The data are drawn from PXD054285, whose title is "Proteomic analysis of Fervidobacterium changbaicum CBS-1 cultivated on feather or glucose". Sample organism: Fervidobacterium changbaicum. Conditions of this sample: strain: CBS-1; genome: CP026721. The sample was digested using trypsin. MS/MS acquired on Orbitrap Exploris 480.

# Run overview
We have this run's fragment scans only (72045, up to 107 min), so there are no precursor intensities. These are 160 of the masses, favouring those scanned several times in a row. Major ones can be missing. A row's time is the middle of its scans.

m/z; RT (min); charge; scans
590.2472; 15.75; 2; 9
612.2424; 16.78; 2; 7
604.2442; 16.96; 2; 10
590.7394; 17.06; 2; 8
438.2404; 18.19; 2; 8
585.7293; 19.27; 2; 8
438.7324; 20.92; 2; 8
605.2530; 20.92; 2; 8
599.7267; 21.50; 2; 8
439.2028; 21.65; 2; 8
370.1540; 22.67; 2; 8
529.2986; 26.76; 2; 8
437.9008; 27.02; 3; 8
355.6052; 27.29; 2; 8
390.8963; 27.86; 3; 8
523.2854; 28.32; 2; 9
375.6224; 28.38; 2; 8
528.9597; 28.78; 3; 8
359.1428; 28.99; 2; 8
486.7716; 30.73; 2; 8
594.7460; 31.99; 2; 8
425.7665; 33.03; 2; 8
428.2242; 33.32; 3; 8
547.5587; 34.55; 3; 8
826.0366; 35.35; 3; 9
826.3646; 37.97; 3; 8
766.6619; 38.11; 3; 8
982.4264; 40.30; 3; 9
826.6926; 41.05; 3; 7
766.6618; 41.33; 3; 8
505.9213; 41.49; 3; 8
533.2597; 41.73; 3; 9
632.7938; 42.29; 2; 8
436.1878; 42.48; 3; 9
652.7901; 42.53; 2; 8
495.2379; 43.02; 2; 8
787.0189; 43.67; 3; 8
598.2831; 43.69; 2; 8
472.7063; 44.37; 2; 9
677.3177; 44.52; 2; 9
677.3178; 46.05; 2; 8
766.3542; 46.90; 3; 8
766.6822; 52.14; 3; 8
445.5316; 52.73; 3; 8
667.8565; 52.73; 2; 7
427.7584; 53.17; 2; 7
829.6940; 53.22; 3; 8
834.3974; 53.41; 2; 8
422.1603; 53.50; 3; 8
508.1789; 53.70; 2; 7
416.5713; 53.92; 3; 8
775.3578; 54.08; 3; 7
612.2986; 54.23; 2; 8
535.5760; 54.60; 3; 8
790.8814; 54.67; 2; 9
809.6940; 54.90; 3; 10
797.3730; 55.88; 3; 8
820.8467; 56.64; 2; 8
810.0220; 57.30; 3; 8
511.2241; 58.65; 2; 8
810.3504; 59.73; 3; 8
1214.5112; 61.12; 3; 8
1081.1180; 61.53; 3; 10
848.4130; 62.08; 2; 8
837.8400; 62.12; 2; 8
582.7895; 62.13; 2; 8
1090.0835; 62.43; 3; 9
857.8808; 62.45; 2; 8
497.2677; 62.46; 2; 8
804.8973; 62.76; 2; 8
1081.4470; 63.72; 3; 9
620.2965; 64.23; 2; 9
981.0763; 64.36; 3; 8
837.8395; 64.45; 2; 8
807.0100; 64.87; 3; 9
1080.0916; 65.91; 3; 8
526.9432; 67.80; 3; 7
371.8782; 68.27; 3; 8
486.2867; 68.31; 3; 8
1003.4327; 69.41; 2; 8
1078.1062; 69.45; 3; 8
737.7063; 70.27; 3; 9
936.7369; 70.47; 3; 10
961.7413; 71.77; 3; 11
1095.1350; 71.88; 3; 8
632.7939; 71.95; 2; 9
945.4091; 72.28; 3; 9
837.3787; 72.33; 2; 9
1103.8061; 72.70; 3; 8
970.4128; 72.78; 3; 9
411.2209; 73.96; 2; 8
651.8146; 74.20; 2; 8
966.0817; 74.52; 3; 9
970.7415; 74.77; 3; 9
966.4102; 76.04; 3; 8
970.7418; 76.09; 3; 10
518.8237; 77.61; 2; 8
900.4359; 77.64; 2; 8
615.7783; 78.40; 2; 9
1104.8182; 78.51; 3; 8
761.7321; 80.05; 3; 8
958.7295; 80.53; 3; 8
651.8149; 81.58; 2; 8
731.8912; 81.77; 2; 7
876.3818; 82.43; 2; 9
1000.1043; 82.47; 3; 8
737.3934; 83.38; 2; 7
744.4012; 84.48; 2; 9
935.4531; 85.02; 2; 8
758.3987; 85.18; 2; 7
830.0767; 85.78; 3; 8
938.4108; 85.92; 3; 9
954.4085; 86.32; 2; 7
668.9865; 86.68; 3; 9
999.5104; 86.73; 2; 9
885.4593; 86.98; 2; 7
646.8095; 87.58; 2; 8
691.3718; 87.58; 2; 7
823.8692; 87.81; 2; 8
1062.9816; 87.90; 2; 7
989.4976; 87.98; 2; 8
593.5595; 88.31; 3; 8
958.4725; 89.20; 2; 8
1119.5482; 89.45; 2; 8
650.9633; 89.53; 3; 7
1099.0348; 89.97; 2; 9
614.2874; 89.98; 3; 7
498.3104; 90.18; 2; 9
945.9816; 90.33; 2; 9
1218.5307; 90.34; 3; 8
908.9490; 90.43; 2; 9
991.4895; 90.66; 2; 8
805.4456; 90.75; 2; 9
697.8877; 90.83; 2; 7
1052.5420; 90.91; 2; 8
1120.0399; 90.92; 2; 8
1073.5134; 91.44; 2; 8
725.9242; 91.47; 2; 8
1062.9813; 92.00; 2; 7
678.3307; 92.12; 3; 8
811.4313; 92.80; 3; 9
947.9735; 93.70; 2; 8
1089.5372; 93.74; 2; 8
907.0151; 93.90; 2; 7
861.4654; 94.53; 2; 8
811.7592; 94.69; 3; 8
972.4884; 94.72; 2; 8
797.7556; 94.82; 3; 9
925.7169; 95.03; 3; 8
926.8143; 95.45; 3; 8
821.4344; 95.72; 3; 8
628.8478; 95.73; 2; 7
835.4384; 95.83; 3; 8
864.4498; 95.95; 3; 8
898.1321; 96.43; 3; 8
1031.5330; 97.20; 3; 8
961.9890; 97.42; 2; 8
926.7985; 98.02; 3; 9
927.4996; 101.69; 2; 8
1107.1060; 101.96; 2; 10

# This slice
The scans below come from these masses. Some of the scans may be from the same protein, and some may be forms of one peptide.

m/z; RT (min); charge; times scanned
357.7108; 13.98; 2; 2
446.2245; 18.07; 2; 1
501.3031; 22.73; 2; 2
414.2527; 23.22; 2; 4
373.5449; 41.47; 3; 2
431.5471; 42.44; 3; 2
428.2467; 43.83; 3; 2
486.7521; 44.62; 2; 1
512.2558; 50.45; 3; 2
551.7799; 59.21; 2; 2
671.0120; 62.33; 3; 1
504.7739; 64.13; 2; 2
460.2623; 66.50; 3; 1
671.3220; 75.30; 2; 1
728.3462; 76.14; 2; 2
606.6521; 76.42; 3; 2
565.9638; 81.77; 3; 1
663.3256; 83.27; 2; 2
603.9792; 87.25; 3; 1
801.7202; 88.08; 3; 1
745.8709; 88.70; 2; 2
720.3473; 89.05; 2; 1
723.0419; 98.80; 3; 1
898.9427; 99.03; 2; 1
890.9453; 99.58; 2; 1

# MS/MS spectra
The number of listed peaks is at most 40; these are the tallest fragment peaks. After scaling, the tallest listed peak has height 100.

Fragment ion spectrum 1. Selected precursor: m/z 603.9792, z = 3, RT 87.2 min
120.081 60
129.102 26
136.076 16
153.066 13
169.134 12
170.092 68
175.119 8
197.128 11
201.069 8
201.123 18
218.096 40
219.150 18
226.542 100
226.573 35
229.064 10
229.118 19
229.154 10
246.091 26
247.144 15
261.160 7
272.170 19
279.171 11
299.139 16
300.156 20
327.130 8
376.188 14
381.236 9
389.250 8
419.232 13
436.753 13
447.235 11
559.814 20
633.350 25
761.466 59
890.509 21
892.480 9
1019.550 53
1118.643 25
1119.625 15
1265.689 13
Candidate: NMADIFVEEPFKITR [firm]
Annotation:
- immonium F, 120.081
- y1+, 175.119
- int(DI-CO), 201.123
- a2+, 218.096
- int(FV-CO), 219.150
- b2-NH3+, 229.064
- int(DI), 229.118
- b2+, 246.091
- int(FV), 247.144
- int(IF), 261.160
- int(ADI), 300.156
- int(DIF), 376.188
- y6++, 381.236
- y3+, 389.250
- y7-H2O++, 436.753
- y9++, 559.814
- y10++, 633.350
- y6+, 761.466
- y7+, 890.509
- y8+, 1019.550
- y10+, 1265.689

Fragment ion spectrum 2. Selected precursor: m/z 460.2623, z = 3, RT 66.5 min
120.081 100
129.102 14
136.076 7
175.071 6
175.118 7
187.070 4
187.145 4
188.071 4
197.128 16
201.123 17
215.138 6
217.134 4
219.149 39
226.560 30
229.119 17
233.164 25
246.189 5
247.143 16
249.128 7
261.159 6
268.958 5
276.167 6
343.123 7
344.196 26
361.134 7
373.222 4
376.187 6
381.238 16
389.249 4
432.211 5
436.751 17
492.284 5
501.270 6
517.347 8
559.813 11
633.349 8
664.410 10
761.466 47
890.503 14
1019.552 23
Compared with scan 1, this peptide measures about 431.15 Da lighter. Recurring here: that scan's y1+, y3+, y6+, y6++, y7+, y8+, y9++ and y10++.
Candidate: IFVEEPFKITR [firm]
Annotation:
- immonium F, 120.081
- y1+, 175.118
- int(IT-CO), 187.145
- int(IT-H2O), 197.128
- int(VE-CO), 201.123
- int(IT), 215.138
- int(FV-CO), 219.149
- int(VE), 229.119
- a2+, 233.164
- int(FV), 247.143
- b2+, 261.159
- y2+, 276.167
- int(PFK), 373.222
- int(FVE), 376.187
- y6++, 381.238
- y3+, 389.249
- y7-H2O++, 436.751
- y8-H2O++, 501.270
- y4+, 517.347
- y9++, 559.813
- y10++, 633.349
- y5+, 664.410
- y6+, 761.466
- y7+, 890.503
- y8+, 1019.552

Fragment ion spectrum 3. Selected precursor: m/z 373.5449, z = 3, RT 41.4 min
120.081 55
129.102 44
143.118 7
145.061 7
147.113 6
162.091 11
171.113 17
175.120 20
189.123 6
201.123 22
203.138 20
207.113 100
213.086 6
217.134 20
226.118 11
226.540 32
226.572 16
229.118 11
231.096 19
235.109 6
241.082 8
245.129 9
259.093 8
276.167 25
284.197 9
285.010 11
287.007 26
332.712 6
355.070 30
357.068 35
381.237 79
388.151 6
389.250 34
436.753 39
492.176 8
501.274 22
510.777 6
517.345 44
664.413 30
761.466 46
Against scan 2, the neutral mass is about 260.15 Da lighter. Shared peaks include scan 2's y1+, y2+, y3+, y4+, y5+, y6+ and y6++.
Candidate: VEEPFKITR [firm]
Annotation:
- immonium F, 120.081
- y1+, 175.120
- a2+, 201.123
- int(PF-CO), 217.134
- b2+, 229.118
- int(EE-CO), 231.096
- int(EE-H2O), 241.082
- int(PF), 245.129
- int(EE), 259.093
- y2+, 276.167
- y5++, 332.712
- y6++, 381.237
- y3+, 389.250
- y7-H2O++, 436.753
- y8-H2O++, 501.274
- y4+, 517.345
- y5+, 664.413
- y6+, 761.466

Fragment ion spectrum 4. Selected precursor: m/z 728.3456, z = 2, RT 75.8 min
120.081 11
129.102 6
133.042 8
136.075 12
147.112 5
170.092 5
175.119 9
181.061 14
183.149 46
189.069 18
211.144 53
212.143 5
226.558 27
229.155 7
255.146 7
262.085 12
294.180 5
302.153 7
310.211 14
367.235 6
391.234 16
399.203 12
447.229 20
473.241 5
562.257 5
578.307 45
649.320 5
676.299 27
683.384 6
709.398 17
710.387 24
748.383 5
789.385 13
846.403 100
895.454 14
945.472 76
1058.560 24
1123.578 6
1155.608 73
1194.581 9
Candidate: NM[Oxidation]ADIFVEEPFK [good]
Annotation:
- immonium F, 120.081
- y1-H2O+, 129.102
- y1+, 147.112
- b2+, 262.085
- y2+, 294.180
- y3+, 391.234
- y5+, 649.320
- y6+, 748.383
- y7+, 895.454
- y9+, 1123.578

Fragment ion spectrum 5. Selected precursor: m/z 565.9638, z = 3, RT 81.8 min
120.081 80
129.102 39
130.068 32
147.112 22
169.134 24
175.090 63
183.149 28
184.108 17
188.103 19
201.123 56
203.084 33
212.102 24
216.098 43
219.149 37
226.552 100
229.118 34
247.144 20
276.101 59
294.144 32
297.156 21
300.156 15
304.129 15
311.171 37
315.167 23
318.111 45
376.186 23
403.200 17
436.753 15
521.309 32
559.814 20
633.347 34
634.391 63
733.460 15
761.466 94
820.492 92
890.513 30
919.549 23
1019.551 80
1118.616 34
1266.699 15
Relative to scan 1, the neutral mass is about 114.05 Da lighter. Shared peaks include that scan's y6+, y7+, y8+, y9++ and y10++.
Candidate: MADIFVEEPFKITR [firm]
Annotation:
- immonium F, 120.081
- a2+, 175.090
- b2+, 203.084
- int(ADI), 300.156
- b3+, 318.111
- int(DIF), 376.186
- y7-H2O++, 436.753
- y9++, 559.814
- y10++, 633.347
- y6+, 761.466
- y7+, 890.513
- y8+, 1019.551
- y9+, 1118.616

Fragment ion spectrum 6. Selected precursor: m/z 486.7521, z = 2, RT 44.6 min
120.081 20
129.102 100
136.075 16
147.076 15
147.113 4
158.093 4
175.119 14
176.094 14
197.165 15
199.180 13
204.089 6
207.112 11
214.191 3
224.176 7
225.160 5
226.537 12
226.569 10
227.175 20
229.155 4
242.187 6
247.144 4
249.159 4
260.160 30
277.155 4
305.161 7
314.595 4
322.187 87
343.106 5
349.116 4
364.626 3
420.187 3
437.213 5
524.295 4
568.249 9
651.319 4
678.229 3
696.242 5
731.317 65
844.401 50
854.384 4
Candidate: KLYMDFR [firm]
Annotation:
- immonium F, 120.081
- immonium Y, 136.075
- y1-NH3+, 158.093
- y1+, 175.119
- a2+, 214.191
- b2-H2O+, 224.176
- b2-NH3+, 225.160
- b2+, 242.187
- int(LY-CO), 249.159
- int(LY), 277.155
- y2-NH3+, 305.161
- y2+, 322.187
- y3-NH3+, 420.187
- y3+, 437.213
- y4+, 568.249
- b5+, 651.319
- y5+, 731.317
- y6+, 844.401

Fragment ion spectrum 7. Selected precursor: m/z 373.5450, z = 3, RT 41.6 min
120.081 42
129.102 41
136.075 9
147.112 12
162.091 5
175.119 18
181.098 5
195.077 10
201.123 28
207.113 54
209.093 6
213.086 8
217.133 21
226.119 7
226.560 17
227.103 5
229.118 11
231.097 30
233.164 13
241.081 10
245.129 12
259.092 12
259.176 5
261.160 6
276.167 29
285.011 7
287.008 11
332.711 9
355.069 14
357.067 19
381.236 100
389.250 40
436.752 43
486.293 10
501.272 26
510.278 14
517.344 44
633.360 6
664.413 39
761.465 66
The same precursor as scan 3 and at about the same time. Shared peaks include that scan's y1+, y2+, y3+, y4+, y5+, y5++, y6+ and y6++.
Candidate: VEEPFKITR [firm]
Annotation:
- immonium F, 120.081
- y1+, 175.119
- a2+, 201.123
- int(EP-H2O), 209.093
- int(PF-CO), 217.133
- int(EP), 227.103
- b2+, 229.118
- int(EE-CO), 231.097
- int(EE-H2O), 241.081
- int(PF), 245.129
- int(EE), 259.092
- y4++, 259.176
- y2+, 276.167
- y5++, 332.711
- y6++, 381.236
- y3+, 389.250
- y7-H2O++, 436.752
- y8-H2O++, 501.272
- y8++, 510.278
- y4+, 517.344
- y5+, 664.413
- y6+, 761.465

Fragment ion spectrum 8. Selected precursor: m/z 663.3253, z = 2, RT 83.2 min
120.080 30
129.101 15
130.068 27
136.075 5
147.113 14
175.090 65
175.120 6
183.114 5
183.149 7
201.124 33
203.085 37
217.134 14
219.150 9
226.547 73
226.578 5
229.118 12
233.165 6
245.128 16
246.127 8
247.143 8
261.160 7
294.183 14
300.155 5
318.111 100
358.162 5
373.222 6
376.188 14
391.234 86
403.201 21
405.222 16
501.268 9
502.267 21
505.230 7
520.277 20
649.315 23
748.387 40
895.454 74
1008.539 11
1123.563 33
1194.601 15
Against scan 5, this peptide measures about 370.23 Da lighter. The peaks in common include that scan's b2+ and b3+. Moved by the same mass: scan 5's y6+ to 391.234 (y3+ here), y7+ to 520.277 (y4+ here), y8+ to 649.315 (y5+ here), y9+ to 748.387 (y6+ here).
Candidate: MADIFVEEPFK [firm]
Annotation:
- immonium F, 120.080
- y1-H2O+, 129.101
- y1+, 147.113
- a2+, 175.090
- int(DI-CO), 201.124
- b2+, 203.085
- int(PF-CO), 217.134
- int(FV-CO), 219.150
- int(DI), 229.118
- int(IF-CO), 233.165
- int(PF), 245.128
- int(FV), 247.143
- int(IF), 261.160
- y2+, 294.183
- int(ADI), 300.155
- b3+, 318.111
- int(VEE), 358.162
- y3-H2O+, 373.222
- int(DIF), 376.188
- y3+, 391.234
- y4-H2O+, 502.267
- int(FVEE), 505.230
- y4+, 520.277
- y5+, 649.315
- y6+, 748.387
- y7+, 895.454
- y8+, 1008.539
- y9+, 1123.563
- y10+, 1194.601

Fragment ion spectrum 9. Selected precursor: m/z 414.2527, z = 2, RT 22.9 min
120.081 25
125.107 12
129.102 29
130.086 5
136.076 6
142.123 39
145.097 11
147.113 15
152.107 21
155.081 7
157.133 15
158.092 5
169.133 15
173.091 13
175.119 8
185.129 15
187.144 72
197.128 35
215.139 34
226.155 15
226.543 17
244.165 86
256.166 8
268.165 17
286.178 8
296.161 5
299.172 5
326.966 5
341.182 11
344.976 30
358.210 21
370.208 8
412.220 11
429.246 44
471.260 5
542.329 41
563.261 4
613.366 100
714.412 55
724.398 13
Candidate: LTAIANPK [firm]
Annotation:
- y1-H2O+, 129.102
- y1-NH3+, 130.086
- int(TA-CO), 145.097
- y1+, 147.113
- int(TA-H2O), 155.081
- int(AI-CO), 157.133
- int(TA), 173.091
- int(AI), 185.129
- a2+, 187.144
- b2-H2O+, 197.128
- b2+, 215.139
- y2-H2O+, 226.155
- y2+, 244.165
- int(AIA), 256.166
- b3-H2O+, 268.165
- b3+, 286.178
- int(IAN), 299.172
- y3-NH3+, 341.182
- y3+, 358.210
- int(AIAN), 370.208
- y4-NH3+, 412.220
- y4+, 429.246
- y5+, 542.329
- y6+, 613.366
- y7+, 714.412

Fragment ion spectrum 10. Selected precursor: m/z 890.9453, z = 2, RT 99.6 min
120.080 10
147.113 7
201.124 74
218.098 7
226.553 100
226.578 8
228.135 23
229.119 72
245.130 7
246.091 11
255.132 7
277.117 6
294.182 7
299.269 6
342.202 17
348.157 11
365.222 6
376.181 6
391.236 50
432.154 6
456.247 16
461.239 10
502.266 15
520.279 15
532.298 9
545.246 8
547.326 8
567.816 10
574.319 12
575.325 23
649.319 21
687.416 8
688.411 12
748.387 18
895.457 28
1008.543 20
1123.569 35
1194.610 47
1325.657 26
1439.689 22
Against scan 8, this peptide measures about 455.24 Da heavier. Recurring here: that scan's y3+, y4+, y5+, y6+, y7+, y8+, y9+ and y10+.
Candidate: DLLNMADIFVEEPFK [firm]
Annotation:
- immonium F, 120.080
- y1+, 147.113
- a2+, 201.124
- int(NM-CO), 218.098
- int(LN), 228.135
- b2+, 229.119
- int(PF), 245.130
- int(NM), 246.091
- y2+, 294.182
- b3+, 342.202
- y3+, 391.236
- int(NMAD), 432.154
- b4+, 456.247
- y4-H2O+, 502.266
- y4+, 520.279
- y5+, 649.319
- y6+, 748.387
- y7+, 895.457
- y8+, 1008.543
- y9+, 1123.569
- y10+, 1194.610
- y11+, 1325.657
- y12+, 1439.689

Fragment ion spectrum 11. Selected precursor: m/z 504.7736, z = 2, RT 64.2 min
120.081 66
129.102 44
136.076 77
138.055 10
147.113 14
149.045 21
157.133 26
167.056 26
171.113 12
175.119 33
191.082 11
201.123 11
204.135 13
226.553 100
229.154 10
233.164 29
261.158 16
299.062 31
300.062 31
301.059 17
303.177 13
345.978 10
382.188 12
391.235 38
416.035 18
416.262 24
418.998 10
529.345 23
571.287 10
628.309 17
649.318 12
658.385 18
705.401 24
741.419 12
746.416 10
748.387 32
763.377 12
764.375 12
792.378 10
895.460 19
Relative to scan 8, this peptide measures about 317.10 Da lighter. The peaks in common include that scan's y1+, y3+, y5+, y6+ and y7+.
Candidate: IFVEEPFK [firm]
Annotation:
- immonium F, 120.081
- y1-H2O+, 129.102
- y1+, 147.113
- a2+, 233.164
- b2+, 261.158
- y3+, 391.235
- y5+, 649.318
- y6+, 748.387
- y7+, 895.460

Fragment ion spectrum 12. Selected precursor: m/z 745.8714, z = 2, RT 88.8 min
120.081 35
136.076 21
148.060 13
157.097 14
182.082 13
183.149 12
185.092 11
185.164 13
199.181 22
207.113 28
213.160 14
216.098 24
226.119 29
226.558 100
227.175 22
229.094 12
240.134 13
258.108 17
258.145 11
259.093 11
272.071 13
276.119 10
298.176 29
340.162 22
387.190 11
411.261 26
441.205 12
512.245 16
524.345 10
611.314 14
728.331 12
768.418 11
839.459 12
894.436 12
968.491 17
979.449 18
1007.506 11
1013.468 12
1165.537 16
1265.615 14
Candidate: SPIIIDEAENNLY [firm]
Annotation:
- immonium Y, 136.076
- a2+, 157.097
- y1+, 182.082
- b2+, 185.092
- b3+, 298.176
- b4+, 411.261
- b5+, 524.345
- b7+, 768.418
- b8+, 839.459
- b9+, 968.491

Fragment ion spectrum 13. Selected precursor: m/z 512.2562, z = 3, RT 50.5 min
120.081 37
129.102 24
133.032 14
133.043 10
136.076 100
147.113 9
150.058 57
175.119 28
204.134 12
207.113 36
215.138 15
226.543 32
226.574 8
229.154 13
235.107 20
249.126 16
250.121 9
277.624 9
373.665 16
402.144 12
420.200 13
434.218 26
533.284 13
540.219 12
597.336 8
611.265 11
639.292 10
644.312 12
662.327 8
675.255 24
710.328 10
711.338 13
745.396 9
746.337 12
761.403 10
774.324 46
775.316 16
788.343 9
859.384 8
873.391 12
Candidate: IEDFDGIKEHFGK [fair]
Annotation:
- immonium F, 120.081
- y1-H2O+, 129.102
- y1+, 147.113
- y2+, 204.134
- a2+, 215.138
- y12++, 711.338
- y6+, 745.396

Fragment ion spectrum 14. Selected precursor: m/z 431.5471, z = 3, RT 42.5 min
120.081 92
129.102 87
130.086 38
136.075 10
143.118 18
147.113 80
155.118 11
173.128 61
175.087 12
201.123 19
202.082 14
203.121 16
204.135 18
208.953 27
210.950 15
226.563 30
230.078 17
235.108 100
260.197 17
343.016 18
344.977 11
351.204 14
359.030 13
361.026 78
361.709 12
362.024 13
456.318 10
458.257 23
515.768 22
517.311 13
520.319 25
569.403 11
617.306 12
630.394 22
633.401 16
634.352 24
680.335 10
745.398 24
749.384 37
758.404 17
Candidate: DFDGIKEHFGK [firm]
Annotation:
- immonium F, 120.081
- y1-H2O+, 129.102
- y1-NH3+, 130.086
- y1+, 147.113
- y2+, 204.135
- a2+, 235.108
- y3+, 351.204
- y8++, 458.257
- y9++, 515.768
- y5+, 617.306
- y6+, 745.398

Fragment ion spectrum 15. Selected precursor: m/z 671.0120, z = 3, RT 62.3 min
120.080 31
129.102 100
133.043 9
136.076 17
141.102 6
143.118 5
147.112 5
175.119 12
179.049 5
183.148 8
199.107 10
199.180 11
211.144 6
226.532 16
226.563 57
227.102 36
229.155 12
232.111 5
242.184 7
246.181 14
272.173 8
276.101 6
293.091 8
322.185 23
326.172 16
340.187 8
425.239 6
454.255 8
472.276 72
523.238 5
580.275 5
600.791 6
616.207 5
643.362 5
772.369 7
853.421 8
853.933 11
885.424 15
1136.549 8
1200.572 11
Candidate: IKPEITEPDKLYM[Oxidation]DFR [good]
Annotation:
- immonium F, 120.080
- immonium Y, 136.076
- y1+, 175.119
- b2+, 242.184
- y2+, 322.185
- int(PEI), 340.187
- y9++, 600.791
- y12++, 772.369
- y14-CH4SO++, 853.421
- y14++, 885.424
- y9+, 1200.572

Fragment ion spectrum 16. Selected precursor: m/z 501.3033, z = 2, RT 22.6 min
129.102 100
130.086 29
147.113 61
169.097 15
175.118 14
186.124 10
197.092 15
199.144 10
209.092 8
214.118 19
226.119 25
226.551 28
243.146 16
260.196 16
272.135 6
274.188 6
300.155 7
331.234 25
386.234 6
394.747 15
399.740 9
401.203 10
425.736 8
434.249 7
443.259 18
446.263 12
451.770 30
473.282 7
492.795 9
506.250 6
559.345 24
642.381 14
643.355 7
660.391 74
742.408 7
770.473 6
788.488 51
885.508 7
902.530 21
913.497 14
Candidate: VNKTLDALK [firm]
Annotation:
- y1-H2O+, 129.102
- y1-NH3+, 130.086
- y1+, 147.113
- a2+, 186.124
- b2-NH3+, 197.092
- b2+, 214.118
- int(NK), 243.146
- y2+, 260.196
- int(LDA), 300.155
- y3+, 331.234
- y7-NH3++, 386.234
- y7++, 394.747
- int(TLDA), 401.203
- b4+, 443.259
- y4+, 446.263
- y8++, 451.770
- parent-NH3++, 492.795
- y5+, 559.345
- y6-H2O+, 642.381
- y6+, 660.391
- b7+, 742.408
- y7-H2O+, 770.473
- y7+, 788.488
- y8-NH3+, 885.508
- y8+, 902.530

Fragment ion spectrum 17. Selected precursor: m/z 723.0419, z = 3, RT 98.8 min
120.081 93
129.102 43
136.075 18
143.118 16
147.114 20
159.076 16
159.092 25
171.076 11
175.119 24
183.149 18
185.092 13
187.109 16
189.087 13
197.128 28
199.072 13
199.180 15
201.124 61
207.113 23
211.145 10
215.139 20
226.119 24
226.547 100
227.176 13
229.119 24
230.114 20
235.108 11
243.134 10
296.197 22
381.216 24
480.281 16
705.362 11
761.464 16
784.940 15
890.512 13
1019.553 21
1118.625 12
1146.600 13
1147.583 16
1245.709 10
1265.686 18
Compared with scan 1, this peptide measures about 357.19 Da heavier. The peaks in common include that scan's y1+, y6+, y7+, y8+ and y10+.
Candidate: DLLNM[Oxidation]ADIFVEEPFKITR [good]
Annotation:
- immonium F, 120.081
- y1+, 175.119
- a2+, 201.124
- b2+, 229.119
- y6+, 761.464
- y7+, 890.512
- y8+, 1019.553
- y9+, 1118.625
- y10+, 1265.686

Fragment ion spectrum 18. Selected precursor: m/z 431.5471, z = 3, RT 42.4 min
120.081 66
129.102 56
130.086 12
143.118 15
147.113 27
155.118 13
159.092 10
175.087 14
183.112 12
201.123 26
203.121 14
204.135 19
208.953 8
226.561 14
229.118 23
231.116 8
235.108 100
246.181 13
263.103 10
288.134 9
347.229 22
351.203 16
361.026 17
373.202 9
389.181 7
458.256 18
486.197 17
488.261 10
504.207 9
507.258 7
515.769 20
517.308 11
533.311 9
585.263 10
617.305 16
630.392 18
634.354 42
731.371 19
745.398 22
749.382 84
Same precursor as scan 14 and at about the same time. Shared peaks include scan 14's y1+, y2+, y3+, y5+, y6+, y8++ and y9++.
Candidate: DFDGIKEHFGK [firm]
Annotation:
- immonium F, 120.081
- y1-H2O+, 129.102
- y1-NH3+, 130.086
- y1+, 147.113
- y2+, 204.135
- a2+, 235.108
- b2+, 263.103
- y3+, 351.203
- y6++, 373.202
- y8++, 458.256
- y4+, 488.261
- y9-NH3++, 507.258
- y9++, 515.769
- y5+, 617.305
- y6+, 745.398

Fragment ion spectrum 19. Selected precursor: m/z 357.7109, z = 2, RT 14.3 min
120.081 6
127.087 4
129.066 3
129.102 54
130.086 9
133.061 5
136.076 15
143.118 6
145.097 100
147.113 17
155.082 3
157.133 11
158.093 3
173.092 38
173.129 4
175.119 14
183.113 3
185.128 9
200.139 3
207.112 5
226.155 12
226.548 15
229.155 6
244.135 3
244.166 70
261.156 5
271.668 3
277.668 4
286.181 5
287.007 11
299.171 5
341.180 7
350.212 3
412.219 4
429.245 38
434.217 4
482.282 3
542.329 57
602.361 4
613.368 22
Relative to scan 9, the neutral mass is about 113.08 Da lighter. Recurring here: scan 9's y1+, y2+, y4+, y5+ and y6+. Moved by the same mass: scan 9's b3+ to 173.092 (b2+ here).
Candidate: TAIANPK [firm]
Annotation:
- y1-H2O+, 129.102
- y1-NH3+, 130.086
- a2+, 145.097
- y1+, 147.113
- b2-H2O+, 155.082
- int(AI-CO), 157.133
- b2+, 173.092
- int(AI), 185.128
- y2-H2O+, 226.155
- y2+, 244.166
- y5++, 271.668
- int(IAN), 299.171
- y3-NH3+, 341.180
- y4-NH3+, 412.219
- y4+, 429.245
- y5+, 542.329
- y6+, 613.368

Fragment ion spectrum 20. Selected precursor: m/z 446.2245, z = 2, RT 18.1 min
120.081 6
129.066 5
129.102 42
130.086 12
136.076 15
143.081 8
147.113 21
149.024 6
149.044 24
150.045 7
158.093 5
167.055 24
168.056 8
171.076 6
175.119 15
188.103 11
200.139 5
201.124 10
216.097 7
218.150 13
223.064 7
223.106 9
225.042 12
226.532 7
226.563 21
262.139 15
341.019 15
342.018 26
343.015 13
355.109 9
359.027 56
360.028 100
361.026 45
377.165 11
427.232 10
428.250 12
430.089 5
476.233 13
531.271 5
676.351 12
Candidate: NTSIVDDK [firm]
Annotation:
- y1-H2O+, 129.102
- y1-NH3+, 130.086
- y1+, 147.113
- a2+, 188.103
- b2+, 216.097
- y2+, 262.139
- y3+, 377.165
- y4+, 476.233
- y6+, 676.351

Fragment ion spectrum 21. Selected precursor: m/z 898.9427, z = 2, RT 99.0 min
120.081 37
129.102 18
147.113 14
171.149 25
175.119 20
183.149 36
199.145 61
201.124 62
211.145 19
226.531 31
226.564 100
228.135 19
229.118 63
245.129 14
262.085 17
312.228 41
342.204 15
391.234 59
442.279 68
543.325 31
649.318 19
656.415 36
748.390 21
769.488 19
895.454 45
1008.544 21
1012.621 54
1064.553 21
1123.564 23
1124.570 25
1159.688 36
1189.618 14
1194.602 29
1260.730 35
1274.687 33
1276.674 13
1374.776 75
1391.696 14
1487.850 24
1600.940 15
Compared with scan 10, the neutral mass is about 15.99 Da heavier. The peaks in common include that scan's y1+, y3+, y5+, y6+, y7+, y8+, y9+ and y10+.
Candidate: DLLNM[Oxidation]ADIFVEEPFK [firm]
Annotation:
- immonium F, 120.081
- y1-H2O+, 129.102
- y1+, 147.113
- a2+, 201.124
- b2+, 229.118
- b3+, 342.204
- y3+, 391.234
- y5+, 649.318
- y6+, 748.390
- y7+, 895.454
- y8+, 1008.544
- y9+, 1123.564
- y9+ 13C, 1124.570
- y10+, 1194.602

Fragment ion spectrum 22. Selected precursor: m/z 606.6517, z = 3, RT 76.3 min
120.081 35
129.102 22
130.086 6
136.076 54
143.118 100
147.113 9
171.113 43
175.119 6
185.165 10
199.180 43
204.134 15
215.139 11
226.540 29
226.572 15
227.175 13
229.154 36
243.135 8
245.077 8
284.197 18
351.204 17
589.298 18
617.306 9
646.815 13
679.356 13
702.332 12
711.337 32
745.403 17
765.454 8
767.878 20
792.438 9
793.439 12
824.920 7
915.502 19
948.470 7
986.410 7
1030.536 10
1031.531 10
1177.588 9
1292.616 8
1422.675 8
Against scan 14, the neutral mass is about 525.31 Da heavier. The peaks in common include scan 14's y1+, y2+, y3+, y5+ and y6+.
Candidate: GILIEDFDGIKEHFGK [firm]
Annotation:
- immonium F, 120.081
- y1-H2O+, 129.102
- y1-NH3+, 130.086
- a2+, 143.118
- y1+, 147.113
- b2+, 171.113
- int(IL-CO), 199.180
- y2+, 204.134
- int(IE-CO), 215.139
- int(IL), 227.175
- int(IE), 243.135
- int(ED), 245.077
- b3+, 284.197
- y3+, 351.204
- y10++, 589.298
- y5+, 617.306
- y11++, 646.815
- y12-H2O++, 702.332
- y12++, 711.337
- y6+, 745.403
- y13++, 767.878
- y8+, 915.502
- y9+, 1030.536
- y9+ 13C, 1031.531
- y10+, 1177.588
- y11+, 1292.616

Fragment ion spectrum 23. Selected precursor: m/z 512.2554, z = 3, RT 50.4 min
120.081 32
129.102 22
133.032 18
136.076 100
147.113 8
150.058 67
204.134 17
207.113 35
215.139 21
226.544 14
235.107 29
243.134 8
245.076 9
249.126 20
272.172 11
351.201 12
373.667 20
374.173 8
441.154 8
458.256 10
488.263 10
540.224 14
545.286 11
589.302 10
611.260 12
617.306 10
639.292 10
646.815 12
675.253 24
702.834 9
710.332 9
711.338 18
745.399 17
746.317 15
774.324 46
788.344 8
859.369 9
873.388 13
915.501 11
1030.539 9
Compared with scan 14, the neutral mass is about 242.12 Da heavier. Recurring here: that scan's y1+, y2+, y3+, y5+, y6+ and y8++.
Candidate: IEDFDGIKEHFGK [firm]
Annotation:
- immonium F, 120.081
- y1-H2O+, 129.102
- y1+, 147.113
- y2+, 204.134
- a2+, 215.139
- b2+, 243.134
- y3+, 351.201
- y8++, 458.256
- y4+, 488.263
- y10++, 589.302
- y5+, 617.306
- y11++, 646.815
- y12-NH3++, 702.834
- y12++, 711.338
- y6+, 745.399
- y8+, 915.501
- y9+, 1030.539

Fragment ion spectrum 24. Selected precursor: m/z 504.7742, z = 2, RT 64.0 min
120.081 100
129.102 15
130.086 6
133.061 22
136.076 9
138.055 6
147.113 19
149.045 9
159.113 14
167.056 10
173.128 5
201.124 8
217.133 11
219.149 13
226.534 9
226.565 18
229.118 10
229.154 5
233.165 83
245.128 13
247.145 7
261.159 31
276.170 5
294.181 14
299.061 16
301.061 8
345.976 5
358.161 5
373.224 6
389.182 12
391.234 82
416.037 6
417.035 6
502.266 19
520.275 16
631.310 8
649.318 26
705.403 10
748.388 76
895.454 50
The same precursor as scan 11 and at about the same time. Shared peaks include that scan's b2+, y1+, y3+, y5+, y6+ and y7+.
Candidate: IFVEEPFK [firm]
Annotation:
- immonium F, 120.081
- y1-H2O+, 129.102
- y1-NH3+, 130.086
- y1+, 147.113
- int(VE-CO), 201.124
- int(PF-CO), 217.133
- int(FV-CO), 219.149
- int(VE), 229.118
- a2+, 233.165
- int(PF), 245.128
- int(FV), 247.145
- b2+, 261.159
- y2-H2O+, 276.170
- y2+, 294.181
- int(VEE), 358.161
- y3-H2O+, 373.224
- y3+, 391.234
- y4-H2O+, 502.266
- y4+, 520.275
- y5-H2O+, 631.310
- y5+, 649.318
- y6+, 748.388
- y7+, 895.454

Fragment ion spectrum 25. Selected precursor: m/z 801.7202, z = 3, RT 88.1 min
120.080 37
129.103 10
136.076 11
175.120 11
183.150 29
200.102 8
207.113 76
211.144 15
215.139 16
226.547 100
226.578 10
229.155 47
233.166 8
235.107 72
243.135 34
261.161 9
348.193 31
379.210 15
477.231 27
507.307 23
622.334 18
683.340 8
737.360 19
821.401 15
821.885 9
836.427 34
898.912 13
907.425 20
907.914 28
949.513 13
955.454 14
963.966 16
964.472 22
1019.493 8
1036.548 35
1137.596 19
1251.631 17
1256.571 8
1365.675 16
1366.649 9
Candidate: SFLEIGDFENNTSIVDDKGFR [firm]
Annotation:
- immonium F, 120.080
- y1+, 175.120
- a2+, 207.113
- int(LE-CO), 215.139
- int(FL-CO), 233.166
- b2+, 235.107
- int(LE), 243.135
- int(FL), 261.161
- b3+, 348.193
- y3+, 379.210
- b4+, 477.231
- y4+, 507.307
- y5+, 622.334
- y12++, 683.340
- y6+, 737.360
- y14++, 821.401
- y7+, 836.427
- y16-NH3++, 898.912
- y16++, 907.425
- y8+, 949.513
- y17-NH3++, 955.454
- y17++, 963.966
- y17++ 13C, 964.472
- y18-H2O++, 1019.493
- y9+, 1036.548
- y10+, 1137.596
- y11+, 1251.631
- y12+, 1365.675

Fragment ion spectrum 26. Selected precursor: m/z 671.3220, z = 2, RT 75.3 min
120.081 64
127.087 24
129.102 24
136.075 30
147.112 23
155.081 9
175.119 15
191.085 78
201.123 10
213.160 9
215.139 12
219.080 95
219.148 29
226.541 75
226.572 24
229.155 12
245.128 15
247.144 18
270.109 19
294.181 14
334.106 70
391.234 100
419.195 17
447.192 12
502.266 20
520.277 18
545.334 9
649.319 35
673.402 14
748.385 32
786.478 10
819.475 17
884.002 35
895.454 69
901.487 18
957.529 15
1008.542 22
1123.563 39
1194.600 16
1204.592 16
Compared with scan 8, this peptide measures about 15.99 Da heavier. The peaks in common include that scan's y3+, y4+, y5+, y6+, y7+, y8+, y9+ and y10+. Shifted by that mass: scan 8's b2+ to 219.080, b3+ to 334.106.
Candidate: M[Oxidation]ADIFVEEPFK [firm]
Annotation:
- immonium F, 120.081
- y1-H2O+, 129.102
- y1+, 147.112
- b2-CH4SO+, 155.081
- a2+, 191.085
- b2+, 219.080
- int(FV-CO), 219.148
- int(PF), 245.128
- int(FV), 247.144
- b3-CH4SO+, 270.109
- y2+, 294.181
- b3+, 334.106
- y3+, 391.234
- a4+, 419.195
- b4+, 447.192
- y4-H2O+, 502.266
- y4+, 520.277
- y5+, 649.319
- y6+, 748.385
- y7+, 895.454
- y8+, 1008.542
- y9+, 1123.563
- y10+, 1194.600

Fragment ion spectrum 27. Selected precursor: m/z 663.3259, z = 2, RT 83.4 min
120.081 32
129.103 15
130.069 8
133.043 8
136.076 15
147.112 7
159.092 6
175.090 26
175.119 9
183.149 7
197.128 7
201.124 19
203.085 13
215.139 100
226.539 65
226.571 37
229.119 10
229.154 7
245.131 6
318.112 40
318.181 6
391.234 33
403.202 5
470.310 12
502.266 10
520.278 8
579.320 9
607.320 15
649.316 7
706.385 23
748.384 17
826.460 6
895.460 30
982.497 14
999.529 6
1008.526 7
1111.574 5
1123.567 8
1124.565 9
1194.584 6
The same precursor as scan 8 and at about the same time. The peaks in common include scan 8's y3+, y4+, y5+, y6+, y7+, y8+, y9+ and y10+.
Candidate: MADIFVEEPFK [firm]
Annotation:
- immonium F, 120.081
- y1-H2O+, 129.103
- y1+, 147.112
- a2+, 175.090
- b2+, 203.085
- b3+, 318.112
- y3+, 391.234
- y4-H2O+, 502.266
- y4+, 520.278
- y5+, 649.316
- y6+, 748.384
- y7+, 895.460
- y8+, 1008.526
- y9+, 1123.567
- y9+ 13C, 1124.565
- y10+, 1194.584

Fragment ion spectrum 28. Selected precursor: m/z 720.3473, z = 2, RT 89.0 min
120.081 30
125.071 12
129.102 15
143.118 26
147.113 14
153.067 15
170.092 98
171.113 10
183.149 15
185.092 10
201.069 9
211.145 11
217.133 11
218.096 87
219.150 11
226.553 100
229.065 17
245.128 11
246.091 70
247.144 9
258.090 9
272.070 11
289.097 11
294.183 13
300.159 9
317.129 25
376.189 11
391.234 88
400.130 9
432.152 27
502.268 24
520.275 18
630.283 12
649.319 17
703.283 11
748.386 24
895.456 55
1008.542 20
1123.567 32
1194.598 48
Compared with scan 4, this peptide measures about 16.00 Da lighter. The peaks in common include scan 4's y1+, y2+, y3+, y5+, y6+, y7+ and y9+. Shifted by that mass: scan 4's b2+ to 246.091.
Candidate: NMADIFVEEPFK [firm]
Annotation:
- immonium F, 120.081
- y1-H2O+, 129.102
- y1+, 147.113
- int(PF-CO), 217.133
- a2+, 218.096
- int(FV-CO), 219.150
- b2-NH3+, 229.065
- int(PF), 245.128
- b2+, 246.091
- int(FV), 247.144
- y2+, 294.183
- b3+, 317.129
- int(DIF), 376.189
- y3+, 391.234
- b4+, 432.152
- y4-H2O+, 502.268
- y4+, 520.275
- y5+, 649.319
- y6+, 748.386
- y7+, 895.456
- y8+, 1008.542
- y9+, 1123.567
- y10+, 1194.598

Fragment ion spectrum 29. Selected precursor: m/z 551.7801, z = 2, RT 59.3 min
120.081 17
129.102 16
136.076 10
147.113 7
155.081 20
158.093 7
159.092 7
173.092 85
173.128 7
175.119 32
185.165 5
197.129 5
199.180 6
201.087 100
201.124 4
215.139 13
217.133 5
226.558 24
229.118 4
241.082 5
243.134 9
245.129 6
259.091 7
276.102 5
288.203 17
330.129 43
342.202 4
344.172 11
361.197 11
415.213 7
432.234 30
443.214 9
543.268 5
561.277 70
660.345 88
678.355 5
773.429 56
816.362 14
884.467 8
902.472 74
Candidate: AEELVEAWR [firm]
Annotation:
- y1-NH3+, 158.093
- immonium W, 159.092
- a2+, 173.092
- y1+, 175.119
- b2+, 201.087
- int(VE-CO), 201.124
- int(EL-CO), 215.139
- int(VE), 229.118
- int(EE-H2O), 241.082
- int(EL), 243.134
- int(EE), 259.091
- b3+, 330.129
- int(ELV), 342.202
- y2-NH3+, 344.172
- y2+, 361.197
- y3-NH3+, 415.213
- y3+, 432.234
- b4+, 443.214
- parent-NH3++, 543.268
- y4+, 561.277
- y5+, 660.345
- y6+, 773.429
- y7-H2O+, 884.467
- y7+, 902.472

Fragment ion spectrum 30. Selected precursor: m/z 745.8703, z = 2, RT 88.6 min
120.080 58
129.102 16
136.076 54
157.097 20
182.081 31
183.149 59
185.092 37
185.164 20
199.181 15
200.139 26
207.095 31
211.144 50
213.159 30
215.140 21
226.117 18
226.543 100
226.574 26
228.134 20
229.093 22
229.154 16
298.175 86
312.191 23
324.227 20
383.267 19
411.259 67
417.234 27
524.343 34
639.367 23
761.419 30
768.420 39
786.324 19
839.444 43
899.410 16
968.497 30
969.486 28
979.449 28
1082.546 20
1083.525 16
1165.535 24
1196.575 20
Same precursor as scan 12 and at about the same time. Recurring here: scan 12's b2+, b3+, b4+, b5+, b7+, b8+, b9+ and y1+.
Candidate: SPIIIDEAENNLY [firm]
Annotation:
- immonium Y, 136.076
- a2+, 157.097
- y1+, 182.081
- b2+, 185.092
- b3+, 298.175
- int(PII), 324.227
- a4+, 383.267
- b4+, 411.259
- b5+, 524.343
- b6+, 639.367
- b7+, 768.420
- b8+, 839.444
- b9+, 968.497
- b10+, 1082.546
- b11+, 1196.575

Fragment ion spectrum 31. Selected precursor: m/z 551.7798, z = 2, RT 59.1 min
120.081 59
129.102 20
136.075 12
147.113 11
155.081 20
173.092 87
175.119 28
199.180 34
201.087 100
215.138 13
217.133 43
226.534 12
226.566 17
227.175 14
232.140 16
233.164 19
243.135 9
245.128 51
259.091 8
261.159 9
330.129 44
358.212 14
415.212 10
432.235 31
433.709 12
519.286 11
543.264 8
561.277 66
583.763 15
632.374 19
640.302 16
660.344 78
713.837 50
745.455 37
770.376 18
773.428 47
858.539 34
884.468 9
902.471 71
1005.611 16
The same precursor as scan 29 and at about the same time. Shared peaks include scan 29's b2+, b3+, y1+, y3+, y4+, y5+, y6+ and y7+.
Candidate: AEELVEAWR [firm]
Annotation:
- a2+, 173.092
- y1+, 175.119
- b2+, 201.087
- int(EL-CO), 215.138
- int(EL), 243.135
- int(EE), 259.091
- b3+, 330.129
- y3-NH3+, 415.212
- y3+, 432.235
- parent-NH3++, 543.264
- y4+, 561.277
- y5+, 660.344
- y6+, 773.428
- y7-H2O+, 884.468
- y7+, 902.471

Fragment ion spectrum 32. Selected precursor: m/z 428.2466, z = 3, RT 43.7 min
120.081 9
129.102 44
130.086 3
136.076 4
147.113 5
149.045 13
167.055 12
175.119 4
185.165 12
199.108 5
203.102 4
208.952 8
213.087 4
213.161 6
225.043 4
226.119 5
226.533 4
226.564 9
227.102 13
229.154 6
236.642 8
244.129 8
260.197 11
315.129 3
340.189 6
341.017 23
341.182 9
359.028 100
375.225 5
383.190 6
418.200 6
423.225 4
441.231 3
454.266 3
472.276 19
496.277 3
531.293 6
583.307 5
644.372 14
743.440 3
Candidate: IKPEITEPDKL [fair]
Annotation:
- y4++, 236.642
- y2+, 260.197
- y3+, 375.225
- y4-H2O+, 454.266
- y4+, 472.276
- y5-H2O+, 583.307

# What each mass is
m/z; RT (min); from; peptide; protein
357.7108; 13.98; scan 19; TAIANPK; Uncharacterized protein (A0ABX5QRW9)
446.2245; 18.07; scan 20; NTSIVDDK; Uncharacterized protein (A0ABX5QRW9)
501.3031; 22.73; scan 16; VNKTLDALK; Uncharacterized protein (A0ABX5QRW9)
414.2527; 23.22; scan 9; LTAIANPK; Uncharacterized protein (A0ABX5QRW9)
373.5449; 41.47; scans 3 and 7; VEEPFKITR; Uncharacterized protein (A0ABX5QRW9)
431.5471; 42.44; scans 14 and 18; DFDGIKEHFGK; Uncharacterized protein (A0ABX5QRW9)
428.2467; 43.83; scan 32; IKPEITEPDKL (uncertain); Uncharacterized protein (A0ABX5QRW9), if the peptide is right
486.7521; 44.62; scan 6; KLYMDFR; Uncharacterized protein (A0ABX5QRW9)
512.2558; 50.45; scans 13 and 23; IEDFDGIKEHFGK; Uncharacterized protein (A0ABX5QRW9)
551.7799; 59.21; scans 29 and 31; AEELVEAWR; Uncharacterized protein (A0ABX5QRW9)
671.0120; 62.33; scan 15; IKPEITEPDKLYM[Oxidation]DFR; Uncharacterized protein (A0ABX5QRW9)
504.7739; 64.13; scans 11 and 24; IFVEEPFK; Uncharacterized protein (A0ABX5QRW9)
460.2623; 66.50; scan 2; IFVEEPFKITR; Uncharacterized protein (A0ABX5QRW9)
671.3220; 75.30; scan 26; M[Oxidation]ADIFVEEPFK; Uncharacterized protein (A0ABX5QRW9)
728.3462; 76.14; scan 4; NM[Oxidation]ADIFVEEPFK; Uncharacterized protein (A0ABX5QRW9)
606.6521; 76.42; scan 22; GILIEDFDGIKEHFGK; Uncharacterized protein (A0ABX5QRW9)
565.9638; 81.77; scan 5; MADIFVEEPFKITR; Uncharacterized protein (A0ABX5QRW9)
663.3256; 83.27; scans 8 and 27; MADIFVEEPFK; Uncharacterized protein (A0ABX5QRW9)
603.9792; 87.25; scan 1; NMADIFVEEPFKITR; Uncharacterized protein (A0ABX5QRW9)
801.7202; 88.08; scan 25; SFLEIGDFENNTSIVDDKGFR; Uncharacterized protein (A0ABX5QRW9)
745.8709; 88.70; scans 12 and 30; SPIIIDEAENNLY; Uncharacterized protein (A0ABX5QRW9)
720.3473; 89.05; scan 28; NMADIFVEEPFK; Uncharacterized protein (A0ABX5QRW9)
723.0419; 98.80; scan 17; DLLNM[Oxidation]ADIFVEEPFKITR; Uncharacterized protein (A0ABX5QRW9)
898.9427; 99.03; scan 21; DLLNM[Oxidation]ADIFVEEPFK; Uncharacterized protein (A0ABX5QRW9)
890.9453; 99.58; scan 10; DLLNMADIFVEEPFK; Uncharacterized protein (A0ABX5QRW9)

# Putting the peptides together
- Scans 1, 2, 3, 4, 5, 6, 7, 8, 9, 10, 11, 12, 14, 15, 16, 17, 18, 19, 20, 21, 22, 23, 24, 25, 26, 27, 28, 29, 30 and 31: 21 peptides of Uncharacterized protein (CBS1_04960, A0ABX5QRW9). These scans cover residues 152-167, 189-197, 209-221, 226-276 and 281-301 of its 521 residues. Scans 13 and 32 may belong here too.